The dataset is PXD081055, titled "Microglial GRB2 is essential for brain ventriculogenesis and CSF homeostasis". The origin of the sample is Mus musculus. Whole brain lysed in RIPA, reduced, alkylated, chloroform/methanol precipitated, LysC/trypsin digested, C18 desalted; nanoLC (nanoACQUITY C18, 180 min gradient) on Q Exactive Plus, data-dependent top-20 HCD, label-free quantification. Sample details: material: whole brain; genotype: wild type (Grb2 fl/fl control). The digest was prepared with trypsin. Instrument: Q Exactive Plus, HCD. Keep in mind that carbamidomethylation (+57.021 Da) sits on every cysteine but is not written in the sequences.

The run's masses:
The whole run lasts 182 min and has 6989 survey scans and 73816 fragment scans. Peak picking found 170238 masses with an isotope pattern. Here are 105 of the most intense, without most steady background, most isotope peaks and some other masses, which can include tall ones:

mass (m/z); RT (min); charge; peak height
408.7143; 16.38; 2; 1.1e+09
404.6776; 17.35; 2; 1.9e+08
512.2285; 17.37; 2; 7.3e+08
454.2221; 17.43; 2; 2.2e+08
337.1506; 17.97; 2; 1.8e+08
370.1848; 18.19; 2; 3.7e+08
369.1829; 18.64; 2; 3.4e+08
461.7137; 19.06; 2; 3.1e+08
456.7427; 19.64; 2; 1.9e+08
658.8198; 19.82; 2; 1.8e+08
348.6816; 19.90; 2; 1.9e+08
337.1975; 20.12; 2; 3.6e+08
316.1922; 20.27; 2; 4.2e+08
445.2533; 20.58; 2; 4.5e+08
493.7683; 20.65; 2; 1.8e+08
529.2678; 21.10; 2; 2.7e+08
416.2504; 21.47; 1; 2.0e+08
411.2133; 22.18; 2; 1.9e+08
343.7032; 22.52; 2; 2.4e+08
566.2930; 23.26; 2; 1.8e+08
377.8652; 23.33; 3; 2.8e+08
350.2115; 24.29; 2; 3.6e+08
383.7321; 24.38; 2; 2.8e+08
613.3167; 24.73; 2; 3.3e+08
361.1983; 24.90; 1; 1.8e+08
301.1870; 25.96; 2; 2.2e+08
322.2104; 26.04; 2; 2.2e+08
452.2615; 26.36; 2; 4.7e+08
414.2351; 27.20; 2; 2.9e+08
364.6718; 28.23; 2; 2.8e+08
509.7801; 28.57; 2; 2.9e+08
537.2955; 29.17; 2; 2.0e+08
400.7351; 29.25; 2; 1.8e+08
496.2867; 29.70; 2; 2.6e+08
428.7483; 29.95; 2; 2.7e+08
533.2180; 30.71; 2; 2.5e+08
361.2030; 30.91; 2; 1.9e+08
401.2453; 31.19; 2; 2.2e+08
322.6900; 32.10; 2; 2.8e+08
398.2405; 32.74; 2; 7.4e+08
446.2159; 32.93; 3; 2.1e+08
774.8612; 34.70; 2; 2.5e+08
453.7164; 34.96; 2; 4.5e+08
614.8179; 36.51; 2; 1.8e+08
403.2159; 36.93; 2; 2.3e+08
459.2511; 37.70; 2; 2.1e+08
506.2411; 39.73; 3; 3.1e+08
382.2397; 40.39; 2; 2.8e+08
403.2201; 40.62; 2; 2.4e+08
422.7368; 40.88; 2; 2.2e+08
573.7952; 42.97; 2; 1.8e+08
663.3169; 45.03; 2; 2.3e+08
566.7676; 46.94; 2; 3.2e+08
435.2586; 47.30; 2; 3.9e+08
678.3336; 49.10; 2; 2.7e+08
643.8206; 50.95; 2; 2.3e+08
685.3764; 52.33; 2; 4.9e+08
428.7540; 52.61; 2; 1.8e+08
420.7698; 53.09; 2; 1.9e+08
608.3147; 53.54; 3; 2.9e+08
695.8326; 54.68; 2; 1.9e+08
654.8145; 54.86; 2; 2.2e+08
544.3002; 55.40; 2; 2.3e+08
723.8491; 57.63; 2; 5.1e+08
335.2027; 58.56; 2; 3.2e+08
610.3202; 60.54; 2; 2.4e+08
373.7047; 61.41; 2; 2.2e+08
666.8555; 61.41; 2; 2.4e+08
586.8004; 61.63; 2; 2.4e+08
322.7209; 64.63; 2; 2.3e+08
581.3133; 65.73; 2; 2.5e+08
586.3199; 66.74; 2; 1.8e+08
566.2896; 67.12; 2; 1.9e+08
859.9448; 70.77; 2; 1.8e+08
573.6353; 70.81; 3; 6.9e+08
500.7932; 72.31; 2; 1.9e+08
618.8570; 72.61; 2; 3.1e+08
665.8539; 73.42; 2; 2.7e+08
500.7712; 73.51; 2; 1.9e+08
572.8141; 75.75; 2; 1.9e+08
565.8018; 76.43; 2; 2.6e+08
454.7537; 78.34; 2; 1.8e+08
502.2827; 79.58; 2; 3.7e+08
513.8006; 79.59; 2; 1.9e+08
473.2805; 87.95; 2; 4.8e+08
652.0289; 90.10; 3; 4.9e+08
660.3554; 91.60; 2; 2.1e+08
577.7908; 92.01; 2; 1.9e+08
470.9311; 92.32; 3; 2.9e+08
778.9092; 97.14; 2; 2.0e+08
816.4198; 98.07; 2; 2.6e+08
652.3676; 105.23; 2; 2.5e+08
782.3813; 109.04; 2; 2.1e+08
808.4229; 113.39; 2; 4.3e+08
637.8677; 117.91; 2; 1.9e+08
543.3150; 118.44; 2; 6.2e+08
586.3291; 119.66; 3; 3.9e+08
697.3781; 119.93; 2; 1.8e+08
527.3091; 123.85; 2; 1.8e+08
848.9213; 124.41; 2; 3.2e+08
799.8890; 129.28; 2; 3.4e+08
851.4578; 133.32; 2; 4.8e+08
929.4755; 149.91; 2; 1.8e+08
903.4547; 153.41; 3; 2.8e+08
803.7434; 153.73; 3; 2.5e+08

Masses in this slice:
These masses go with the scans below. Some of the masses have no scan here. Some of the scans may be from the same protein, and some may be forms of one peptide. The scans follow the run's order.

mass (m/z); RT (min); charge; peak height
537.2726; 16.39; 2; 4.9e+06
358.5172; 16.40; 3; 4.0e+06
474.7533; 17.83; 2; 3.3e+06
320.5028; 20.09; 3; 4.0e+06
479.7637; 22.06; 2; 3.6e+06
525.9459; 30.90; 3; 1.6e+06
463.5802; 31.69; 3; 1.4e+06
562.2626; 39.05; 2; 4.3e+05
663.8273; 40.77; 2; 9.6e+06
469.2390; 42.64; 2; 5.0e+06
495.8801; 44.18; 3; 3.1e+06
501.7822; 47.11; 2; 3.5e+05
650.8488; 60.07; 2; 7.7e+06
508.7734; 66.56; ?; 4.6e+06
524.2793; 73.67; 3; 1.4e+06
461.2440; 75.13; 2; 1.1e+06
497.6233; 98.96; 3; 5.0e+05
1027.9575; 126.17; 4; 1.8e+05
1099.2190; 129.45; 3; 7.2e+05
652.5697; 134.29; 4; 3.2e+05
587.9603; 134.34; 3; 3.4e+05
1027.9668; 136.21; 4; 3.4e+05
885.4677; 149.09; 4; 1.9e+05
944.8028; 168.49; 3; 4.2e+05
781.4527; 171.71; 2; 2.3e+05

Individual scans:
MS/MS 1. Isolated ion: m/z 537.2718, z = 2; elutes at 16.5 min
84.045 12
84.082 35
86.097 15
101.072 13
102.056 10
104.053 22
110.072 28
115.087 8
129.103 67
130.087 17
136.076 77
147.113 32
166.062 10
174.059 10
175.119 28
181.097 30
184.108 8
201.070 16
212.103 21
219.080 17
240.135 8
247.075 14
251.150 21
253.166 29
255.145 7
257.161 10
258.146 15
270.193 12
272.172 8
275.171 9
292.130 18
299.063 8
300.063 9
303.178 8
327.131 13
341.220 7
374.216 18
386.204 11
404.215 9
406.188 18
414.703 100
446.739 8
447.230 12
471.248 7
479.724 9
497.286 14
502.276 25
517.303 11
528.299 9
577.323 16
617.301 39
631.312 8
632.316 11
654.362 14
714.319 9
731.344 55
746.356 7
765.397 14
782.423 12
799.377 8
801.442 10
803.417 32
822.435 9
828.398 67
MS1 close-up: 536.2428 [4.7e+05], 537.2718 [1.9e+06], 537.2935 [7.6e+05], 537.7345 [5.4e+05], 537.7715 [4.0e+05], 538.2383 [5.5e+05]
Annotation:
y1: 147.113
y2: 275.171
y3: 404.215
y4: 517.303
y5: 654.362
y6: 782.423
b2: 292.130
b6: 799.377
y1-H2O: 129.103
y1-NH3: 130.087
y2-H2O: 257.161
y2-NH3: 258.146
y3-H2O: 386.204
y6-NH3: 765.397
y7-H2O++: 446.739
y7-NH3++: 447.230
imm. E-H2O: 84.045
imm. K-NH3: 84.082
imm. L/I: 86.097
imm. Q: 101.072
imm. E: 102.056
imm. H: 110.072
imm. Y: 136.076
Proposed sequence: YQQHLEQK
P(correct): 0.99
Competing matches: none in contention

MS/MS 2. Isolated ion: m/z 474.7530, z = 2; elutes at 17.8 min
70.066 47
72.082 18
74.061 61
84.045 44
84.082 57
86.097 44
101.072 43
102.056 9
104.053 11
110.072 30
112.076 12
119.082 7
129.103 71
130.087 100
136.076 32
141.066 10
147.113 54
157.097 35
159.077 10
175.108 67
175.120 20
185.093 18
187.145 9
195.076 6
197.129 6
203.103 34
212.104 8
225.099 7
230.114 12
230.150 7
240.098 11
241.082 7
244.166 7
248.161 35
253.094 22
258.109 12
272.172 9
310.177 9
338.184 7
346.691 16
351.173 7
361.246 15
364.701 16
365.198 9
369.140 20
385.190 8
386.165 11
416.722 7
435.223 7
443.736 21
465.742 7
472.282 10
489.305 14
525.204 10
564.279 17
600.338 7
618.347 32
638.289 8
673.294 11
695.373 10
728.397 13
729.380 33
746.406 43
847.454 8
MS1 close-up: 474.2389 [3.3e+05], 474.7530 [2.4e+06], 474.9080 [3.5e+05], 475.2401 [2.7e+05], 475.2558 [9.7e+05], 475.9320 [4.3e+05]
Annotation:
y1: 147.113
y2: 248.161
y3: 361.246
y4: 489.305
y5: 618.347
y6: 746.406
y7: 847.454
b2: 203.103
y1-H2O: 129.103
y1-NH3: 130.087
y2-H2O: 230.150
y4-NH3: 472.282
y5-H2O: 600.338
y6-H2O: 728.397
y6-NH3: 729.380
y6-H2O++: 364.701
b2-H2O: 185.093
a1: 74.061
a2: 175.108
TQ-H2O internal: 212.104
TQ internal: 230.114
QE-H2O internal: 240.098
QE internal: 258.109
imm. E-H2O: 84.045
imm. K-NH3: 84.082
imm. L/I: 86.097
imm. Q: 101.072
imm. E: 102.056
Proposed sequence: TTQEQLTK
P(correct): 0.99
Competing matches: none in contention

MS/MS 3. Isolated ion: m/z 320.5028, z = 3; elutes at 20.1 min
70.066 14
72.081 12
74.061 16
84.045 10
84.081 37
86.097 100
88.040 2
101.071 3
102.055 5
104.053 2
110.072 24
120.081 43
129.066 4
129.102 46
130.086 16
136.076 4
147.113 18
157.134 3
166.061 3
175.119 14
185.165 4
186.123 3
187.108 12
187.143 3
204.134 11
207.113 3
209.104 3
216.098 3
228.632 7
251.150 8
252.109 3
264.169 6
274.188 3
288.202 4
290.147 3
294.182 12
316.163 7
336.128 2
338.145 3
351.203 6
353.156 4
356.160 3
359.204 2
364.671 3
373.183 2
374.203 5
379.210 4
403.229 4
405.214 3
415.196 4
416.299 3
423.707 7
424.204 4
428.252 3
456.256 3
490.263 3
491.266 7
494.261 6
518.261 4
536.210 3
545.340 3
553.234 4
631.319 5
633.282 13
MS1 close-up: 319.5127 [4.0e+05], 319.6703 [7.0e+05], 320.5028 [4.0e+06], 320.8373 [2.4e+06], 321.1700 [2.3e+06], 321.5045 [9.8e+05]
Annotation:
y1: 147.113
y1++: 74.061
y2: 294.182
y4: 494.261
y5: 631.319
y5++: 316.163
y6++: 373.183
y7++: 423.707
y1-H2O: 129.102
y1-NH3: 130.086
y3-H2O: 405.214
y6-NH3++: 364.671
y7-NH3++: 415.196
a2: 187.143
HA internal: 209.104
TN internal: 216.098
NH internal: 252.109
HAE internal: 338.145
TNH internal: 353.156
imm. E-H2O: 84.045
imm. K-NH3: 84.081
imm. L/I: 86.097
imm. E: 102.055
imm. H: 110.072
imm. F: 120.081
Proposed sequence: LTNHAEFK
P(correct): 0.99
Competing matches: none in contention

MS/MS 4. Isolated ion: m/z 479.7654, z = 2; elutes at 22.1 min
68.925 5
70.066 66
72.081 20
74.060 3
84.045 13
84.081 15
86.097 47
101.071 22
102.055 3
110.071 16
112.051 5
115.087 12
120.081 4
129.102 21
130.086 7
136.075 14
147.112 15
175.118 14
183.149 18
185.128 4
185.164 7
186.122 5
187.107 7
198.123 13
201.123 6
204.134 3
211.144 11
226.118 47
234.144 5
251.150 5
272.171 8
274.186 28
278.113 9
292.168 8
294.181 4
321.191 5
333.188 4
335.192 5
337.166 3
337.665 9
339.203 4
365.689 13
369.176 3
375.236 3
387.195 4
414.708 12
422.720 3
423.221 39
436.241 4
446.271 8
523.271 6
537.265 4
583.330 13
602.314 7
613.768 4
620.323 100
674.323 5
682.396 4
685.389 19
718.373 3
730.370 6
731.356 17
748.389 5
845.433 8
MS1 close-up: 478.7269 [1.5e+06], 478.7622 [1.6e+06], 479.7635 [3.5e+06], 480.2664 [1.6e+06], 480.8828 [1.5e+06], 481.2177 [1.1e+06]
Annotation:
y1: 147.112
y2: 234.144
y3: 335.192
y4: 436.241
y5: 523.271
y6: 620.323
y8: 845.433
y8++: 423.221
b2: 211.144
b3: 339.203
y1-H2O: 129.102
y1-NH3: 130.086
y6-H2O: 602.314
y7-H2O: 730.370
y7-NH3: 731.356
y7-H2O++: 365.689
y8-NH3++: 414.708
b3-H2O: 321.191
a2: 183.149
PQ-CO internal: 198.123
PQ internal: 226.118
imm. P: 70.066
imm. T: 74.060
imm. Q-NH3: 84.045
imm. K-NH3: 84.081
imm. L/I: 86.097
imm. Q: 101.071
Proposed sequence: LPQPSTTSK
P(correct): 0.99
Competing matches: none in contention

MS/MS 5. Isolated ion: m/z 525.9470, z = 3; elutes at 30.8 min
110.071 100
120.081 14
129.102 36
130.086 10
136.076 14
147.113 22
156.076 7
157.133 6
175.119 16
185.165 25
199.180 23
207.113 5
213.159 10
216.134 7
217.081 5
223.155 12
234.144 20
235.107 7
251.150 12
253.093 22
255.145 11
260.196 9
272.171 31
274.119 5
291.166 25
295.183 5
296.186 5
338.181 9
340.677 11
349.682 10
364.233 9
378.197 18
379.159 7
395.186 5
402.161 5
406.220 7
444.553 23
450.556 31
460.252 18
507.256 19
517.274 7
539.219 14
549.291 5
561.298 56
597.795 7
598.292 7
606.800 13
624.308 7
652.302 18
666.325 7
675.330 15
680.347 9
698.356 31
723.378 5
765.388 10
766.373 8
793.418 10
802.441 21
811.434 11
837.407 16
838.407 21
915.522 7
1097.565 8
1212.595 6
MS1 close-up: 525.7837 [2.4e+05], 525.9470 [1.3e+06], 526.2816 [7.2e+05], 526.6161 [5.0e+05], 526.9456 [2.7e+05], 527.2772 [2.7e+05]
Annotation:
y1: 175.119
y2: 272.171
y4: 460.252
y5: 561.298
y6: 698.356
y6++: 349.682
y7: 811.434
y7++: 406.220
y10: 1097.565
y10++: 549.291
y11: 1212.595
y11++: 606.800
y12++: 675.330
y12+++: 450.556
b3: 364.233
b7: 765.388
y2-NH3: 255.145
y6-H2O: 680.347
y6-H2O++: 340.677
y11-H2O++: 597.795
y11-NH3++: 598.292
y12-H2O++: 666.325
a2: 199.180
DT internal: 217.081
IH-CO internal: 223.155
IH internal: 251.150
HD internal: 253.093
DTAN internal: 402.161
imm. H: 110.071
Proposed sequence: LIHDTANIHTSTPR
P(correct): 0.99
Competing matches: none in contention

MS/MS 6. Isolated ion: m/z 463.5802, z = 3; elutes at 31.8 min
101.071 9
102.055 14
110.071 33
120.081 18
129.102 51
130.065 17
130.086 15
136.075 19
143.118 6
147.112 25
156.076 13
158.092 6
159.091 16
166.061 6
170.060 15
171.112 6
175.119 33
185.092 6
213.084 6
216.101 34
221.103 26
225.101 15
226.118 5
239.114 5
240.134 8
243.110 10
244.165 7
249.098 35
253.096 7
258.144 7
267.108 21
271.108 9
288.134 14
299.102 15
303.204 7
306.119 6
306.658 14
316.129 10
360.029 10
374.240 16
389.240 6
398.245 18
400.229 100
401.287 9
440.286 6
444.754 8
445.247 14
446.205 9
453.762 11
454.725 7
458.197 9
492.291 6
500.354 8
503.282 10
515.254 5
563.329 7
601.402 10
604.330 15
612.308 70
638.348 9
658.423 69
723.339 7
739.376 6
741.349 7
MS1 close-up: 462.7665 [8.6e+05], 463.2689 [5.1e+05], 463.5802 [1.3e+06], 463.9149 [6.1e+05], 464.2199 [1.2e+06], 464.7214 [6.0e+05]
Annotation:
y1: 147.112
y3: 303.204
y4: 374.240
y5: 503.282
y6: 604.330
y1-H2O: 129.102
y1-NH3: 130.086
b6-H2O: 638.348
imm. E: 102.055
Proposed sequence: IKVAEDETEAGVK
P(correct): 0.90
Competing matches: none in contention

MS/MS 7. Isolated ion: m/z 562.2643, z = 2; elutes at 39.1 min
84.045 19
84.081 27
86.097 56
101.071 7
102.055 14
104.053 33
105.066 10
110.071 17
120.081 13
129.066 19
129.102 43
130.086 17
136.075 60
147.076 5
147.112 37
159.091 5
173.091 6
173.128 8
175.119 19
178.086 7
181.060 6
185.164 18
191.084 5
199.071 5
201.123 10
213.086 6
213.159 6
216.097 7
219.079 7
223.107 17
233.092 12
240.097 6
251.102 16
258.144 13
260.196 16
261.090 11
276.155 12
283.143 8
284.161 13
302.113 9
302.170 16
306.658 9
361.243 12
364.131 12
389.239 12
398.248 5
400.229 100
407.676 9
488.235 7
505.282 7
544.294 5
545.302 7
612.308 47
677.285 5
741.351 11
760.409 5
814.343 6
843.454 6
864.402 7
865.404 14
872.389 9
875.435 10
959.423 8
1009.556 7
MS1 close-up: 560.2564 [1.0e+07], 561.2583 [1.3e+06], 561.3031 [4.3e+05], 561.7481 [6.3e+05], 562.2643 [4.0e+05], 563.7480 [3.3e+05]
Annotation:
y1: 147.112
y2: 276.155
y3: 389.239
y6: 760.409
y7: 875.435
y1-H2O: 129.102
y1-NH3: 130.086
y2-H2O: 258.144
imm. E-H2O: 84.045
imm. K-NH3: 84.081
imm. L/I: 86.097
imm. E: 102.055
imm. M: 104.053
Proposed sequence: M(+15.99)TDEEILEK
P(correct): 0.99
Competing matches: none in contention

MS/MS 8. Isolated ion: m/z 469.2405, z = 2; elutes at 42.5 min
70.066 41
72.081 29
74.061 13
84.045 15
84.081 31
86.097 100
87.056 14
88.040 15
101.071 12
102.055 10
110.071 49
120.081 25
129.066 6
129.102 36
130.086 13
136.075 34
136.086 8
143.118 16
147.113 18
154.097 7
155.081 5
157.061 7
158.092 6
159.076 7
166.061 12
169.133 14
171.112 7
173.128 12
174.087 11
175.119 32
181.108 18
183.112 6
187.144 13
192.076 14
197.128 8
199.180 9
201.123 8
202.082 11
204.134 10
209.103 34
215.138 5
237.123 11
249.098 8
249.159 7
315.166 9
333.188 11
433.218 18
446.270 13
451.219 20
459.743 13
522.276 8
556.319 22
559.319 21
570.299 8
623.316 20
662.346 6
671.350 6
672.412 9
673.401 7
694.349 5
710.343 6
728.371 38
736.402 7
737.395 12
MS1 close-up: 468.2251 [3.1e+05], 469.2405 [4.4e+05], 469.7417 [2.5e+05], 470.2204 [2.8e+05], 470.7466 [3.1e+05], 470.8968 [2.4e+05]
Annotation:
y1: 175.119
y5: 671.350
y6: 728.371
y7++: 433.218
b2: 209.103
y1-NH3: 158.092
a2: 181.108
imm. T: 74.061
imm. H: 110.071
imm. F: 120.081
Proposed sequence: AHGFTFTR as its M+1 isotope
P(correct): 0.80
Competing matches: NSLTSM(+15.99)LR [0.15]
More than one peptide fits the precursor and some of the fragments.

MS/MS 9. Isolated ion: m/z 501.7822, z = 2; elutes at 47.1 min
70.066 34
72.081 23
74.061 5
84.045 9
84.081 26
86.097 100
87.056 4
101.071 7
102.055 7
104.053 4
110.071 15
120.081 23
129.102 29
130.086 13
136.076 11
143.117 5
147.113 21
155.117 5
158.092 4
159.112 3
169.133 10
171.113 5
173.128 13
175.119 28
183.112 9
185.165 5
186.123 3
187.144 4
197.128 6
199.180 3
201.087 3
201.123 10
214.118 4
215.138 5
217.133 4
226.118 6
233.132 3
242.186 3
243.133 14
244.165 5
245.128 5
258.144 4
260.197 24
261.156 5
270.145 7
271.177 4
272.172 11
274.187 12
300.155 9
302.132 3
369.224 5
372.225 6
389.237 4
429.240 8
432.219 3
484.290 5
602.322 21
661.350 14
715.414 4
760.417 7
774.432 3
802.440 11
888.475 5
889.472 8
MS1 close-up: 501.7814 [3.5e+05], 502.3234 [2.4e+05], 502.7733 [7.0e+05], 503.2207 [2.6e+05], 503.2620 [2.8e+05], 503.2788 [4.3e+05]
Annotation:
y1: 175.119
y3: 432.219
y5: 602.322
y6: 715.414
y7: 802.440
y8: 889.472
b2: 201.123
y1-NH3: 158.092
b2-H2O: 183.112
b3-H2O: 270.145
a2: 173.128
SIG internal: 258.144
imm. E-H2O: 84.045
imm. L/I: 86.097
imm. Q: 101.071
imm. E: 102.055
Proposed sequence: LSSIGIQER
P(correct): 0.99
Competing matches: none in contention

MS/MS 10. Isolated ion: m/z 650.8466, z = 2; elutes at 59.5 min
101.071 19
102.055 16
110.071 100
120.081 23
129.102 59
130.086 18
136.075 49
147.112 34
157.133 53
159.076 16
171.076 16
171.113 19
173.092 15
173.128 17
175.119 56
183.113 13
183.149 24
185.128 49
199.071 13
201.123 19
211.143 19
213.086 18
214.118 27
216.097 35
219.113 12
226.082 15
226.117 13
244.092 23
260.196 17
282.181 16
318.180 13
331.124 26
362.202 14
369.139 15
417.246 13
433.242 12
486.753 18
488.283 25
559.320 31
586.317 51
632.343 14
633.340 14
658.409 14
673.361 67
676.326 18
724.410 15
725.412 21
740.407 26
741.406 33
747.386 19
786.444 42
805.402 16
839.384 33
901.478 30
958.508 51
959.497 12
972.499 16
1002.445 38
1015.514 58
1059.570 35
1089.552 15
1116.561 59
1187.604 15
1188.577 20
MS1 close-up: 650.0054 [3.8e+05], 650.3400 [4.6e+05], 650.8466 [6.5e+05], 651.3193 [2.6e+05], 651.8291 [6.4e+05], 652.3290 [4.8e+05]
Annotation:
y1: 175.119
y3: 417.246
y4: 488.283
y5: 559.320
y6: 673.361
y7: 786.444
y8: 901.478
y10: 1015.514
y11: 1116.561
y12: 1187.604
b2: 185.128
a2: 157.133
TGG internal: 216.097
TGGD internal: 331.124
imm. E: 102.055
Proposed sequence: IATGGDINAAIER
P(correct): 0.99
Competing matches: none in contention

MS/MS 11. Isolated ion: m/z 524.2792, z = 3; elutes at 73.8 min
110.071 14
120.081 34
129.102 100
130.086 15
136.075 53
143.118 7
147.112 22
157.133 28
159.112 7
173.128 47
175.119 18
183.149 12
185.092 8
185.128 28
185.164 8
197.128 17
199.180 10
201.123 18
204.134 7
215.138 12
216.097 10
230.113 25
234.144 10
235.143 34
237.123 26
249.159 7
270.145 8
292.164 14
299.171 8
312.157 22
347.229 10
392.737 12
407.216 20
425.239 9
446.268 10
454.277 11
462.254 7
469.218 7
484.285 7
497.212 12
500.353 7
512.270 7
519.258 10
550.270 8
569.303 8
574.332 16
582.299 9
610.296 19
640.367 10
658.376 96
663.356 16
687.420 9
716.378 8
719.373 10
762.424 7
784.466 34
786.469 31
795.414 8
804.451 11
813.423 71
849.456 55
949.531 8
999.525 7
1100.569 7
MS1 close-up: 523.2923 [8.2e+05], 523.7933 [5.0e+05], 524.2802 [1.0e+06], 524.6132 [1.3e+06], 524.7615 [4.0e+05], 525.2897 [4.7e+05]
Annotation:
y1: 147.112
y2: 204.134
y3++: 159.112
y4: 454.277
y5: 569.303
y6: 716.378
y7: 813.423
y7++: 407.216
y9: 999.525
y10: 1100.569
b2: 185.128
y1-H2O: 129.102
y1-NH3: 130.086
y7-H2O: 795.414
a2: 157.133
AAS internal: 230.113
PFDH internal: 497.212
PFDHL internal: 610.296
imm. H: 110.071
imm. F: 120.081
Proposed sequence: LAASQTSVPFDHLGK
P(correct): 0.99
Competing matches: none in contention

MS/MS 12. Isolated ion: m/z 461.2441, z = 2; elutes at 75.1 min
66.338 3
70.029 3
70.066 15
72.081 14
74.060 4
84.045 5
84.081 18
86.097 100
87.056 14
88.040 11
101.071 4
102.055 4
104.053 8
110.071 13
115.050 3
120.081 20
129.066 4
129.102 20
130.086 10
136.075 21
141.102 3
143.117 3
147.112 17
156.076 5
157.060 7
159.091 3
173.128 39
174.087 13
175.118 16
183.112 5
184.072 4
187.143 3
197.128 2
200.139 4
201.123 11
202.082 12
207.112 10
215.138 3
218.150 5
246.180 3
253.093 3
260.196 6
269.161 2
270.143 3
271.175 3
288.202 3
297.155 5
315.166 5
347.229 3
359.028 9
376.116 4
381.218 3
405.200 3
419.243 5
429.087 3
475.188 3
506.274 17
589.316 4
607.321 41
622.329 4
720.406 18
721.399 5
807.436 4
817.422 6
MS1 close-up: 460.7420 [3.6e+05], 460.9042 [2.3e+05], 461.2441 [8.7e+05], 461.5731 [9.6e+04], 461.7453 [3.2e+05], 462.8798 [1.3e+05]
Annotation:
y1: 175.118
y2: 288.202
y3: 419.243
y4: 506.274
y5: 607.321
y6: 720.406
y7: 807.436
b2: 202.082
b3: 315.166
y2-NH3: 271.175
y5-H2O: 589.316
b2-H2O: 184.072
b3-H2O: 297.155
a1: 87.056
a2: 174.087
SL-CO internal: 173.128
SL-H2O internal: 183.112
LT-CO internal: 187.143
LT-H2O internal: 197.128
SL internal: 201.123
LT internal: 215.138
imm. T: 74.060
imm. L/I: 86.097
imm. M: 104.053
Proposed sequence: NSLTSMLR
P(correct): 0.99
Competing matches: none in contention

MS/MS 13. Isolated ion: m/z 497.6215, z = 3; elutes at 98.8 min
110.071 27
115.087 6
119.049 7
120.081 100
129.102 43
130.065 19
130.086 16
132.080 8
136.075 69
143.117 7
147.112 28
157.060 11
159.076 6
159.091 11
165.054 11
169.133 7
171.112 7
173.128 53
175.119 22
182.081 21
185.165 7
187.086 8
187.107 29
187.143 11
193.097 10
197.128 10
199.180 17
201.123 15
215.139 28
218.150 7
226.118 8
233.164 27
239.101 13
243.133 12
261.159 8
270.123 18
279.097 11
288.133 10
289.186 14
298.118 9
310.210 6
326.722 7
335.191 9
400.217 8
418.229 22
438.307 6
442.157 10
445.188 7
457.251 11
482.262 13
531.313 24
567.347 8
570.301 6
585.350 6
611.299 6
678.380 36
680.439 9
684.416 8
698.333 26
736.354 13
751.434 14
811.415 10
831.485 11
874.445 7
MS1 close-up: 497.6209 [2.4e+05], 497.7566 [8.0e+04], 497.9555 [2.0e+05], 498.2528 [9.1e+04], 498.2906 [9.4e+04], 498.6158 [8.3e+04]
Annotation:
y1: 147.112
y3: 335.191
y4: 482.262
y5: 611.299
y6: 698.333
y7: 811.415
b2: 243.133
b5: 567.347
b6: 680.439
y1-H2O: 129.102
y1-NH3: 130.086
a2: 215.139
PVL internal: 310.210
KPVL internal: 438.307
imm. F: 120.081
Proposed sequence: LEKPVLLSEFSTK
P(correct): 0.99
Competing matches: none in contention

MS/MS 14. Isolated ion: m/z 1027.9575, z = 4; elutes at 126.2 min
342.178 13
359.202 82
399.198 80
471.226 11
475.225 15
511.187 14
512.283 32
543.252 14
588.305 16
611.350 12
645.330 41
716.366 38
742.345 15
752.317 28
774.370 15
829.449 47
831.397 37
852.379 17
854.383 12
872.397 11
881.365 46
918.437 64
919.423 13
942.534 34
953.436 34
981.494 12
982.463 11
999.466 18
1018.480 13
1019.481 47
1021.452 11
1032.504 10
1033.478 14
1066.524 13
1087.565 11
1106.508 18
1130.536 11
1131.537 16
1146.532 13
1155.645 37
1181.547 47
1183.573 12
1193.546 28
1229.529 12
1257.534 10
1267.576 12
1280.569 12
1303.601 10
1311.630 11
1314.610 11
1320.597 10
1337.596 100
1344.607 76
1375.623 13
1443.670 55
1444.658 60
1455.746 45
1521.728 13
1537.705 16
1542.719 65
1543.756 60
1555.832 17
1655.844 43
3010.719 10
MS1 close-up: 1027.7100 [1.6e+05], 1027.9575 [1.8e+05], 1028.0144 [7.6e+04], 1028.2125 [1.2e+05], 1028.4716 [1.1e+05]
Annotation:
y3: 359.202
y5: 588.305
y6: 645.330
y7: 774.370
y8: 831.397
y9: 918.437
y10: 1019.481
y11: 1106.508
y12: 1193.546
y13: 1280.569
y14: 1337.596
y16: 1537.705
b4: 511.187
b6: 752.317
b7: 881.365
y3-NH3: 342.178
Proposed sequence: MYTDIQEPM(+15.99)LN(+0.98)AAQEQFGGNPFATVGSSSTSGEGTQPSR as its M+1 isotope
P(correct): 0.35
Competing matches: MYTDIQEPM(+15.99)LNAAQEQFGGN(+0.98)PFATVGSSSTSGEGTQPSR as its M+1 isotope [0.30]; MYTDIQEPM(+15.99)LNAAQ(+0.98)EQFGGNPFATVGSSSTSGEGTQPSR as its M+1 isotope [0.10]; MYTDIQEPM(+15.99)LNAAQEQ(+0.98)FGGNPFATVGSSSTSGEGTQPSR as its M+1 isotope [0.10]

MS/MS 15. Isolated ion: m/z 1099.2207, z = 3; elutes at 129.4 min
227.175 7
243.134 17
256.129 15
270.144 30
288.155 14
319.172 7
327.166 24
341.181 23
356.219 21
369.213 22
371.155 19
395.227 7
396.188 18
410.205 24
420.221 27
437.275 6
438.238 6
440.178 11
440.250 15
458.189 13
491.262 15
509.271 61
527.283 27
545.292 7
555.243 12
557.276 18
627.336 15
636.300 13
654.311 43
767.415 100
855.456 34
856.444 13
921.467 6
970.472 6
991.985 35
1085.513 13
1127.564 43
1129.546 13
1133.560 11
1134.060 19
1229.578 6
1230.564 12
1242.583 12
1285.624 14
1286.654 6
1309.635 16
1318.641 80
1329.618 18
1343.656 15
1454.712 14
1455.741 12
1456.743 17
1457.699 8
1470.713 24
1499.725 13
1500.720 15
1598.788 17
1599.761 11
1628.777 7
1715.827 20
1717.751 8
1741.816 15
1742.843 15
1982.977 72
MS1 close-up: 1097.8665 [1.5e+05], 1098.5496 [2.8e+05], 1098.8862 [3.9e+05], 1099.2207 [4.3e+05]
Annotation:
y3: 319.172
y4: 420.221
y5: 557.276
y7: 767.415
y10: 1127.564
y11: 1242.583
y12: 1329.618
y14: 1499.725
y15: 1628.777
y19: 1982.977
y19++: 991.985
y22++: 1133.560
y26++: 1318.641
b3: 288.155
b6: 545.292
y26-H2O++: 1309.635
b3-H2O: 270.144
b4-H2O: 369.213
b6-H2O: 527.283
PAS internal: 256.129
PASD internal: 371.155
PASDS internal: 458.189
PASDSP internal: 555.243
y22++ M+1: 1134.060
y14 M+1: 1500.720
Proposed sequence: SISVSALPASDSPVPGLSEGLSDSCIPLHTSGR as its M+2 isotope
P(correct): 0.90
Competing matches: none in contention

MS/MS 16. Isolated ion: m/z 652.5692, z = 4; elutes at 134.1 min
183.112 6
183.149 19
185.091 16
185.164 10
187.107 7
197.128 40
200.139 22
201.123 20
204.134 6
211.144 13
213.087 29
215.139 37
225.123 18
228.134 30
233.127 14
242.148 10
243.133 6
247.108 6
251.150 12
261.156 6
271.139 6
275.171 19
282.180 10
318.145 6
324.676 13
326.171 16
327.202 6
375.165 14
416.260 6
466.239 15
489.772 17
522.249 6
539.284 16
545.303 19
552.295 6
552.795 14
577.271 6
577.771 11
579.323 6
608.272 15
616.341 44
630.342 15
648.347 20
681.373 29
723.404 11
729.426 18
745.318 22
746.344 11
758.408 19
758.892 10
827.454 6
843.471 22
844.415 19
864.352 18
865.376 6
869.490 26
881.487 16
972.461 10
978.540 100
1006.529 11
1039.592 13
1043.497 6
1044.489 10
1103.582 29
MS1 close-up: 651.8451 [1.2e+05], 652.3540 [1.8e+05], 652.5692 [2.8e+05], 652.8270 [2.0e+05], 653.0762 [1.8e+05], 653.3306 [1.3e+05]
Annotation:
y3: 275.171
y6: 608.272
y7: 745.318
y8: 844.415
y9: 972.461
y10: 1043.497
y10++: 522.249
b2: 243.133
y2-H2O: 200.139
y2-NH3: 201.123
y11-H2O++: 577.271
y11-NH3++: 577.771
b2-H2O: 225.123
a2: 215.139
Proposed sequence: ELENLQHTVEELQAQVHSMDGAK as its M+1 isotope
P(correct): 0.85
Competing matches: none in contention

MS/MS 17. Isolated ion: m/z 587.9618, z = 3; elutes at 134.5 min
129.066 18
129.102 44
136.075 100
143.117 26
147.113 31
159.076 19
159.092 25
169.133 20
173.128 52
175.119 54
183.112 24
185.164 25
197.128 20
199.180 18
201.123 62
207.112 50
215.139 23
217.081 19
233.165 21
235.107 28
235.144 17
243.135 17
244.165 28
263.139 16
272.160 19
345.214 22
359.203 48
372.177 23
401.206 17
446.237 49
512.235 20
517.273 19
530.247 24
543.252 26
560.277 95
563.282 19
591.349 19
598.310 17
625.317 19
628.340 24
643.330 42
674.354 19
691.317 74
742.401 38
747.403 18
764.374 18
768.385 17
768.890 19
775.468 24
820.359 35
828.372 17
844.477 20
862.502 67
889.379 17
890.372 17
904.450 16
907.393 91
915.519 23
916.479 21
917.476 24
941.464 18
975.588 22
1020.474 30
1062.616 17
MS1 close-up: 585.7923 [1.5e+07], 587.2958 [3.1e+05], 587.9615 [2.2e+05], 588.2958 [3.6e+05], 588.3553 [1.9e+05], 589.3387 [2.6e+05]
Annotation:
y1: 175.119
y3: 359.203
y4: 446.237
y5: 560.277
y6: 691.317
y7: 820.359
y8: 907.393
y9: 1020.474
b2: 159.076
b3: 272.160
b4: 401.206
b5: 530.247
b6: 643.330
b7: 742.401
y5-NH3: 543.252
y8-H2O: 889.379
y8-NH3: 890.372
b5-H2O: 512.235
b6-H2O: 625.317
a3: 244.165
LEE internal: 372.177
Proposed sequence: TGLEELVLSEMNSPSR
P(correct): 0.99
Competing matches: none in contention

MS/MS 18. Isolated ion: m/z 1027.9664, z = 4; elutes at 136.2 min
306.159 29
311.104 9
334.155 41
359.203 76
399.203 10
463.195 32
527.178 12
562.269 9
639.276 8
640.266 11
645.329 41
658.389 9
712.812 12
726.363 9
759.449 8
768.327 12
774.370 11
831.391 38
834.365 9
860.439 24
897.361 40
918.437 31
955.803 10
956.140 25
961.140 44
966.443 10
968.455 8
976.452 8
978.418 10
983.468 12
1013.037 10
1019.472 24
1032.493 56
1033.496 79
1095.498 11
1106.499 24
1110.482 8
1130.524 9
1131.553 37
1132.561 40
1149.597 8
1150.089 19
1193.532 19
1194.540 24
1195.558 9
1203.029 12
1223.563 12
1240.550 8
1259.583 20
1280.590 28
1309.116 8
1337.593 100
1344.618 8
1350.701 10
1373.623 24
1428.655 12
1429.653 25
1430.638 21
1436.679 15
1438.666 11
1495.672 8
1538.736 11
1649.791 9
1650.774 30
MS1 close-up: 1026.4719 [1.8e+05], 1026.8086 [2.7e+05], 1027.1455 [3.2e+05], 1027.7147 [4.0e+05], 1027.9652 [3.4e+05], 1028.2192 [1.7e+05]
Annotation:
y3: 359.203
y6: 645.329
y7: 774.370
y8: 831.391
y10: 1019.472
y11: 1106.499
y12: 1193.532
y14: 1337.593
b2: 311.104
b4: 527.178
b5: 640.266
b6: 768.327
b7: 897.361
y12 M+1: 1194.540
Proposed sequence: M(+15.99)YTDIQEPMLNAAQEQFGGNPFATVGSSSTSGEGTQPSR as its M+2 isotope
P(correct): 0.70
Competing matches: M(+15.99)YTDIQEPMLN(+0.98)AAQEQFGGNPFATVGSSSTSGEGTQPSR as its M+1 isotope [0.15]
Deamidation and a 13C precursor both add about 1 Da.

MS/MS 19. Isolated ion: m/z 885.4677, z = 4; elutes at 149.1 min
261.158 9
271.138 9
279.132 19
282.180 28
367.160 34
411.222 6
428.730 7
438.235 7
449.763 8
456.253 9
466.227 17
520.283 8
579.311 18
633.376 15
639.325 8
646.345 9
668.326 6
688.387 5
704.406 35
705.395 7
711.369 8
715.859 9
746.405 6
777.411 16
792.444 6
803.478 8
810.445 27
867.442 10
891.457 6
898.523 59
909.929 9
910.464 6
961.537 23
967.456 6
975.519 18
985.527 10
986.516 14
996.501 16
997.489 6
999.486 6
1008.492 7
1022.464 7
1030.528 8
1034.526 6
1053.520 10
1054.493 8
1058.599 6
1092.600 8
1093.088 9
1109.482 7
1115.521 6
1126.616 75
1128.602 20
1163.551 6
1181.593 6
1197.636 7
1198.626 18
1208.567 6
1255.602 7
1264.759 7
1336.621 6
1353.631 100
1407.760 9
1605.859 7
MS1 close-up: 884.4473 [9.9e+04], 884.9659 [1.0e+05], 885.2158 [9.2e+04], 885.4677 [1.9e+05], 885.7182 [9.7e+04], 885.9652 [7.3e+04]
Annotation:
y6: 688.387
y8: 898.523
y8++: 449.763
y10: 1126.616
y11: 1197.636
y13: 1407.760
y13++: 704.406
y15: 1605.859
y21++: 1092.600
b4: 456.253
b7: 711.369
b8: 810.445
b10: 996.501
b11: 1053.520
b12: 1181.593
b14: 1353.631
b19++: 909.929
y14-NH3++: 746.405
b4-H2O: 438.235
b8-H2O: 792.444
b12-H2O: 1163.551
b14-NH3: 1336.621
b14-H2O++: 668.326
PLA internal: 282.180
GDPP internal: 367.160
PLAE internal: 411.222
PPGDV internal: 466.227
PPGDVL internal: 579.311
Proposed sequence: EAVRPSAVGEGQGDPPGDVLPTPLAPMPLAEVELK as its M+2 isotope
P(correct): 0.90
Competing matches: none in contention

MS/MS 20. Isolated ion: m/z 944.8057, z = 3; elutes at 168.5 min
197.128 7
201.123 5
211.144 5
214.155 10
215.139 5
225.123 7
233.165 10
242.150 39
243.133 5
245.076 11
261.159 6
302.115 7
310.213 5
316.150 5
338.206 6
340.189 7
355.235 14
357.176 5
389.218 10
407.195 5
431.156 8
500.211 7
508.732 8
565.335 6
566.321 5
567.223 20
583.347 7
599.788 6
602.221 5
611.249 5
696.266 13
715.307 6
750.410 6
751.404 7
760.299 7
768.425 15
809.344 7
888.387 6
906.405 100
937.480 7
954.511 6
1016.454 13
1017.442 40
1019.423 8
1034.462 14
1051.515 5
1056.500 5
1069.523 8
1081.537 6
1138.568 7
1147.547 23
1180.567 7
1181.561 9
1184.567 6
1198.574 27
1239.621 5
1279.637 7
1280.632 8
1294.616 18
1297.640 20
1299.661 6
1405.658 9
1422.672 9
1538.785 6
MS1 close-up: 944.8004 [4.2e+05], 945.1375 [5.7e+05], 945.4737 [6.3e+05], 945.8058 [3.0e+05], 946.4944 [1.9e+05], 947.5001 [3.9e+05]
Annotation:
y3: 407.195
y4: 567.223
y5: 696.266
y7: 906.405
y8: 1034.462
y9: 1147.547
y10: 1294.616
y11: 1422.672
b2: 242.150
b3: 355.235
b5: 583.347
b7: 768.425
b8: 954.511
b9: 1069.523
b10: 1198.574
b11: 1297.640
b13: 1538.785
y7-H2O: 888.387
y8-H2O: 1016.454
y8-NH3: 1017.442
y8-H2O++: 508.732
y11-NH3: 1405.658
b2-NH3: 225.123
b3-NH3: 338.206
b5-H2O: 565.335
b5-NH3: 566.321
b7-H2O: 750.410
b7-NH3: 751.404
b8-NH3: 937.480
b9-H2O: 1051.515
b10-H2O: 1180.567
b11-H2O: 1279.637
a2: 214.155
PL internal: 211.144
LE-CO internal: 215.139
FI-CO internal: 233.165
LE internal: 243.133
DE internal: 245.076
FI internal: 261.159
WD internal: 302.115
PLE internal: 340.189
LQF internal: 389.218
WDE internal: 431.156
PLECME internal: 760.299
b10-H2O M+1: 1181.561
b11-H2O M+1: 1280.632
Proposed sequence: QLILDGQWDEVLQFIQPLECMEK
P(correct): 0.99
Competing matches: none in contention

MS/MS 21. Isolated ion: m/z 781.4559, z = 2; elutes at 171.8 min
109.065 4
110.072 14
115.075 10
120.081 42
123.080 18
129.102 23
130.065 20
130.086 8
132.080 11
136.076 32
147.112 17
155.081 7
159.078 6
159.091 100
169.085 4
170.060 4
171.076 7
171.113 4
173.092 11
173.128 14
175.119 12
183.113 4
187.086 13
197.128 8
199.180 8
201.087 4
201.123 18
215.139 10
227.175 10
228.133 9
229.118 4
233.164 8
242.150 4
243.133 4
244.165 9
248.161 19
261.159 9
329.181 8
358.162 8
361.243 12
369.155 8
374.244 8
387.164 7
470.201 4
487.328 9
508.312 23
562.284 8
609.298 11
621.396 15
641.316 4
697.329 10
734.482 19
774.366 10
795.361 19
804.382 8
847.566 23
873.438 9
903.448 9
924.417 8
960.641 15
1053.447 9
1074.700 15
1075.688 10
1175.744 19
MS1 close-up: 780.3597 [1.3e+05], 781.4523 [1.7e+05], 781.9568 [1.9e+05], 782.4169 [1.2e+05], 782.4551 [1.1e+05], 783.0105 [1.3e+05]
Annotation:
y1: 147.112
y2: 248.161
y3: 361.243
y4: 508.312
y5: 621.396
y6: 734.482
y7: 847.566
y8: 960.641
y9: 1074.700
y10: 1175.744
b2: 201.087
b3: 387.164
y1-H2O: 129.102
y1-NH3: 130.086
b3-H2O: 369.155
b4-H2O: 470.201
b6-H2O: 697.329
a2: 173.092
LT-H2O internal: 197.128
LL-CO internal: 199.180
LT internal: 215.139
LL internal: 227.175
NL internal: 228.133
LF-CO internal: 233.164
LF internal: 261.159
TNL internal: 329.181
LLF internal: 374.244
LLLF internal: 487.328
imm. F: 120.081
imm. W: 159.091
Proposed sequence: EAWTNLLLLFLTK
P(correct): 0.99
Competing matches: none in contention

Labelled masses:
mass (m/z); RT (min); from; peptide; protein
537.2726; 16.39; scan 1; YQQHLEQK; Wdr47
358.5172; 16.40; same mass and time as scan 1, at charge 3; YQQHLEQK; Wdr47
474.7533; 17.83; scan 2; TTQEQLTK; Rrbp1
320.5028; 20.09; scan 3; LTNHAEFK; Wdr47
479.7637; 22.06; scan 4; LPQPSTTSK; Zc2hc1a
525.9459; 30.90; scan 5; LIHDTANIHTSTPR; Wdr47
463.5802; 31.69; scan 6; IKVAEDETEAGVK; -
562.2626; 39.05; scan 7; M(+15.99)TDEEILEK; Pak3
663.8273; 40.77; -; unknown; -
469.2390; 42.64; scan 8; AHGFTFTR as its M+1 isotope (uncertain); Pdha1, if the peptide is right
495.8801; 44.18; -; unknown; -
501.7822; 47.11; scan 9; LSSIGIQER; a variant or close relative of Dlgap4
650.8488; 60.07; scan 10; IATGGDINAAIER; Ubqln2 (or a close relative)
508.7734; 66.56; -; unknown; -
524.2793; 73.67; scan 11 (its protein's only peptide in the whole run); LAASQTSVPFDHLGK; Csnk1e (rests on one peptide)
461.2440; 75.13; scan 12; NSLTSMLR; P2ry12
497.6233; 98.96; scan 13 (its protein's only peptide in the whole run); LEKPVLLSEFSTK; Ppp1r16b (rests on one peptide)
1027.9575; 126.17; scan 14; MYTDIQEPM(+15.99)LN(+0.98)AAQEQFGGNPFATVGSSSTSGEGTQPSR as its M+1 isotope (uncertain); Ubqln2
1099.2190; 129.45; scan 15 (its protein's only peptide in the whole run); SISVSALPASDSPVPGLSEGLSDSCIPLHTSGR as its M+2 isotope; Ksr1 (rests on one peptide)
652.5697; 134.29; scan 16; ELENLQHTVEELQAQVHSMDGAK as its M+1 isotope; Gripap1
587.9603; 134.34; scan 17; TGLEELVLSEMNSPSR; Gripap1
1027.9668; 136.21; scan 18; M(+15.99)YTDIQEPMLNAAQEQFGGNPFATVGSSSTSGEGTQPSR as its M+2 isotope (uncertain); Ubqln2
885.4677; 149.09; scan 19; EAVRPSAVGEGQGDPPGDVLPTPLAPMPLAEVELK as its M+2 isotope; Gripap1
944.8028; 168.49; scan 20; QLILDGQWDEVLQFIQPLECMEK; Wdr47
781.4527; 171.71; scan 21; EAWTNLLLLFLTK; Arfgef1

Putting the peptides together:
- Scans 1, 3, 5 and 20: 4 peptides of WD repeat-containing protein 47 (Wdr47, Q8CGF6). These scans cover residues 54-76, 146-153, 437-444 and 532-545 of its 920 residues.
- Scans 10, 14 and 18: 2 peptides of Ubiquilin-2 (Ubqln2, Q9QZM0). These scans cover residues 282-320 and 619-631 of its 638 residues. 1 of the peptides could also come from a close relative.
- Scans 16, 17 and 19: 3 peptides of GRIP1-associated protein 1 (Gripap1, Q8VD04). These scans cover residues 157-191, 465-487 and 608-623 of its 806 residues.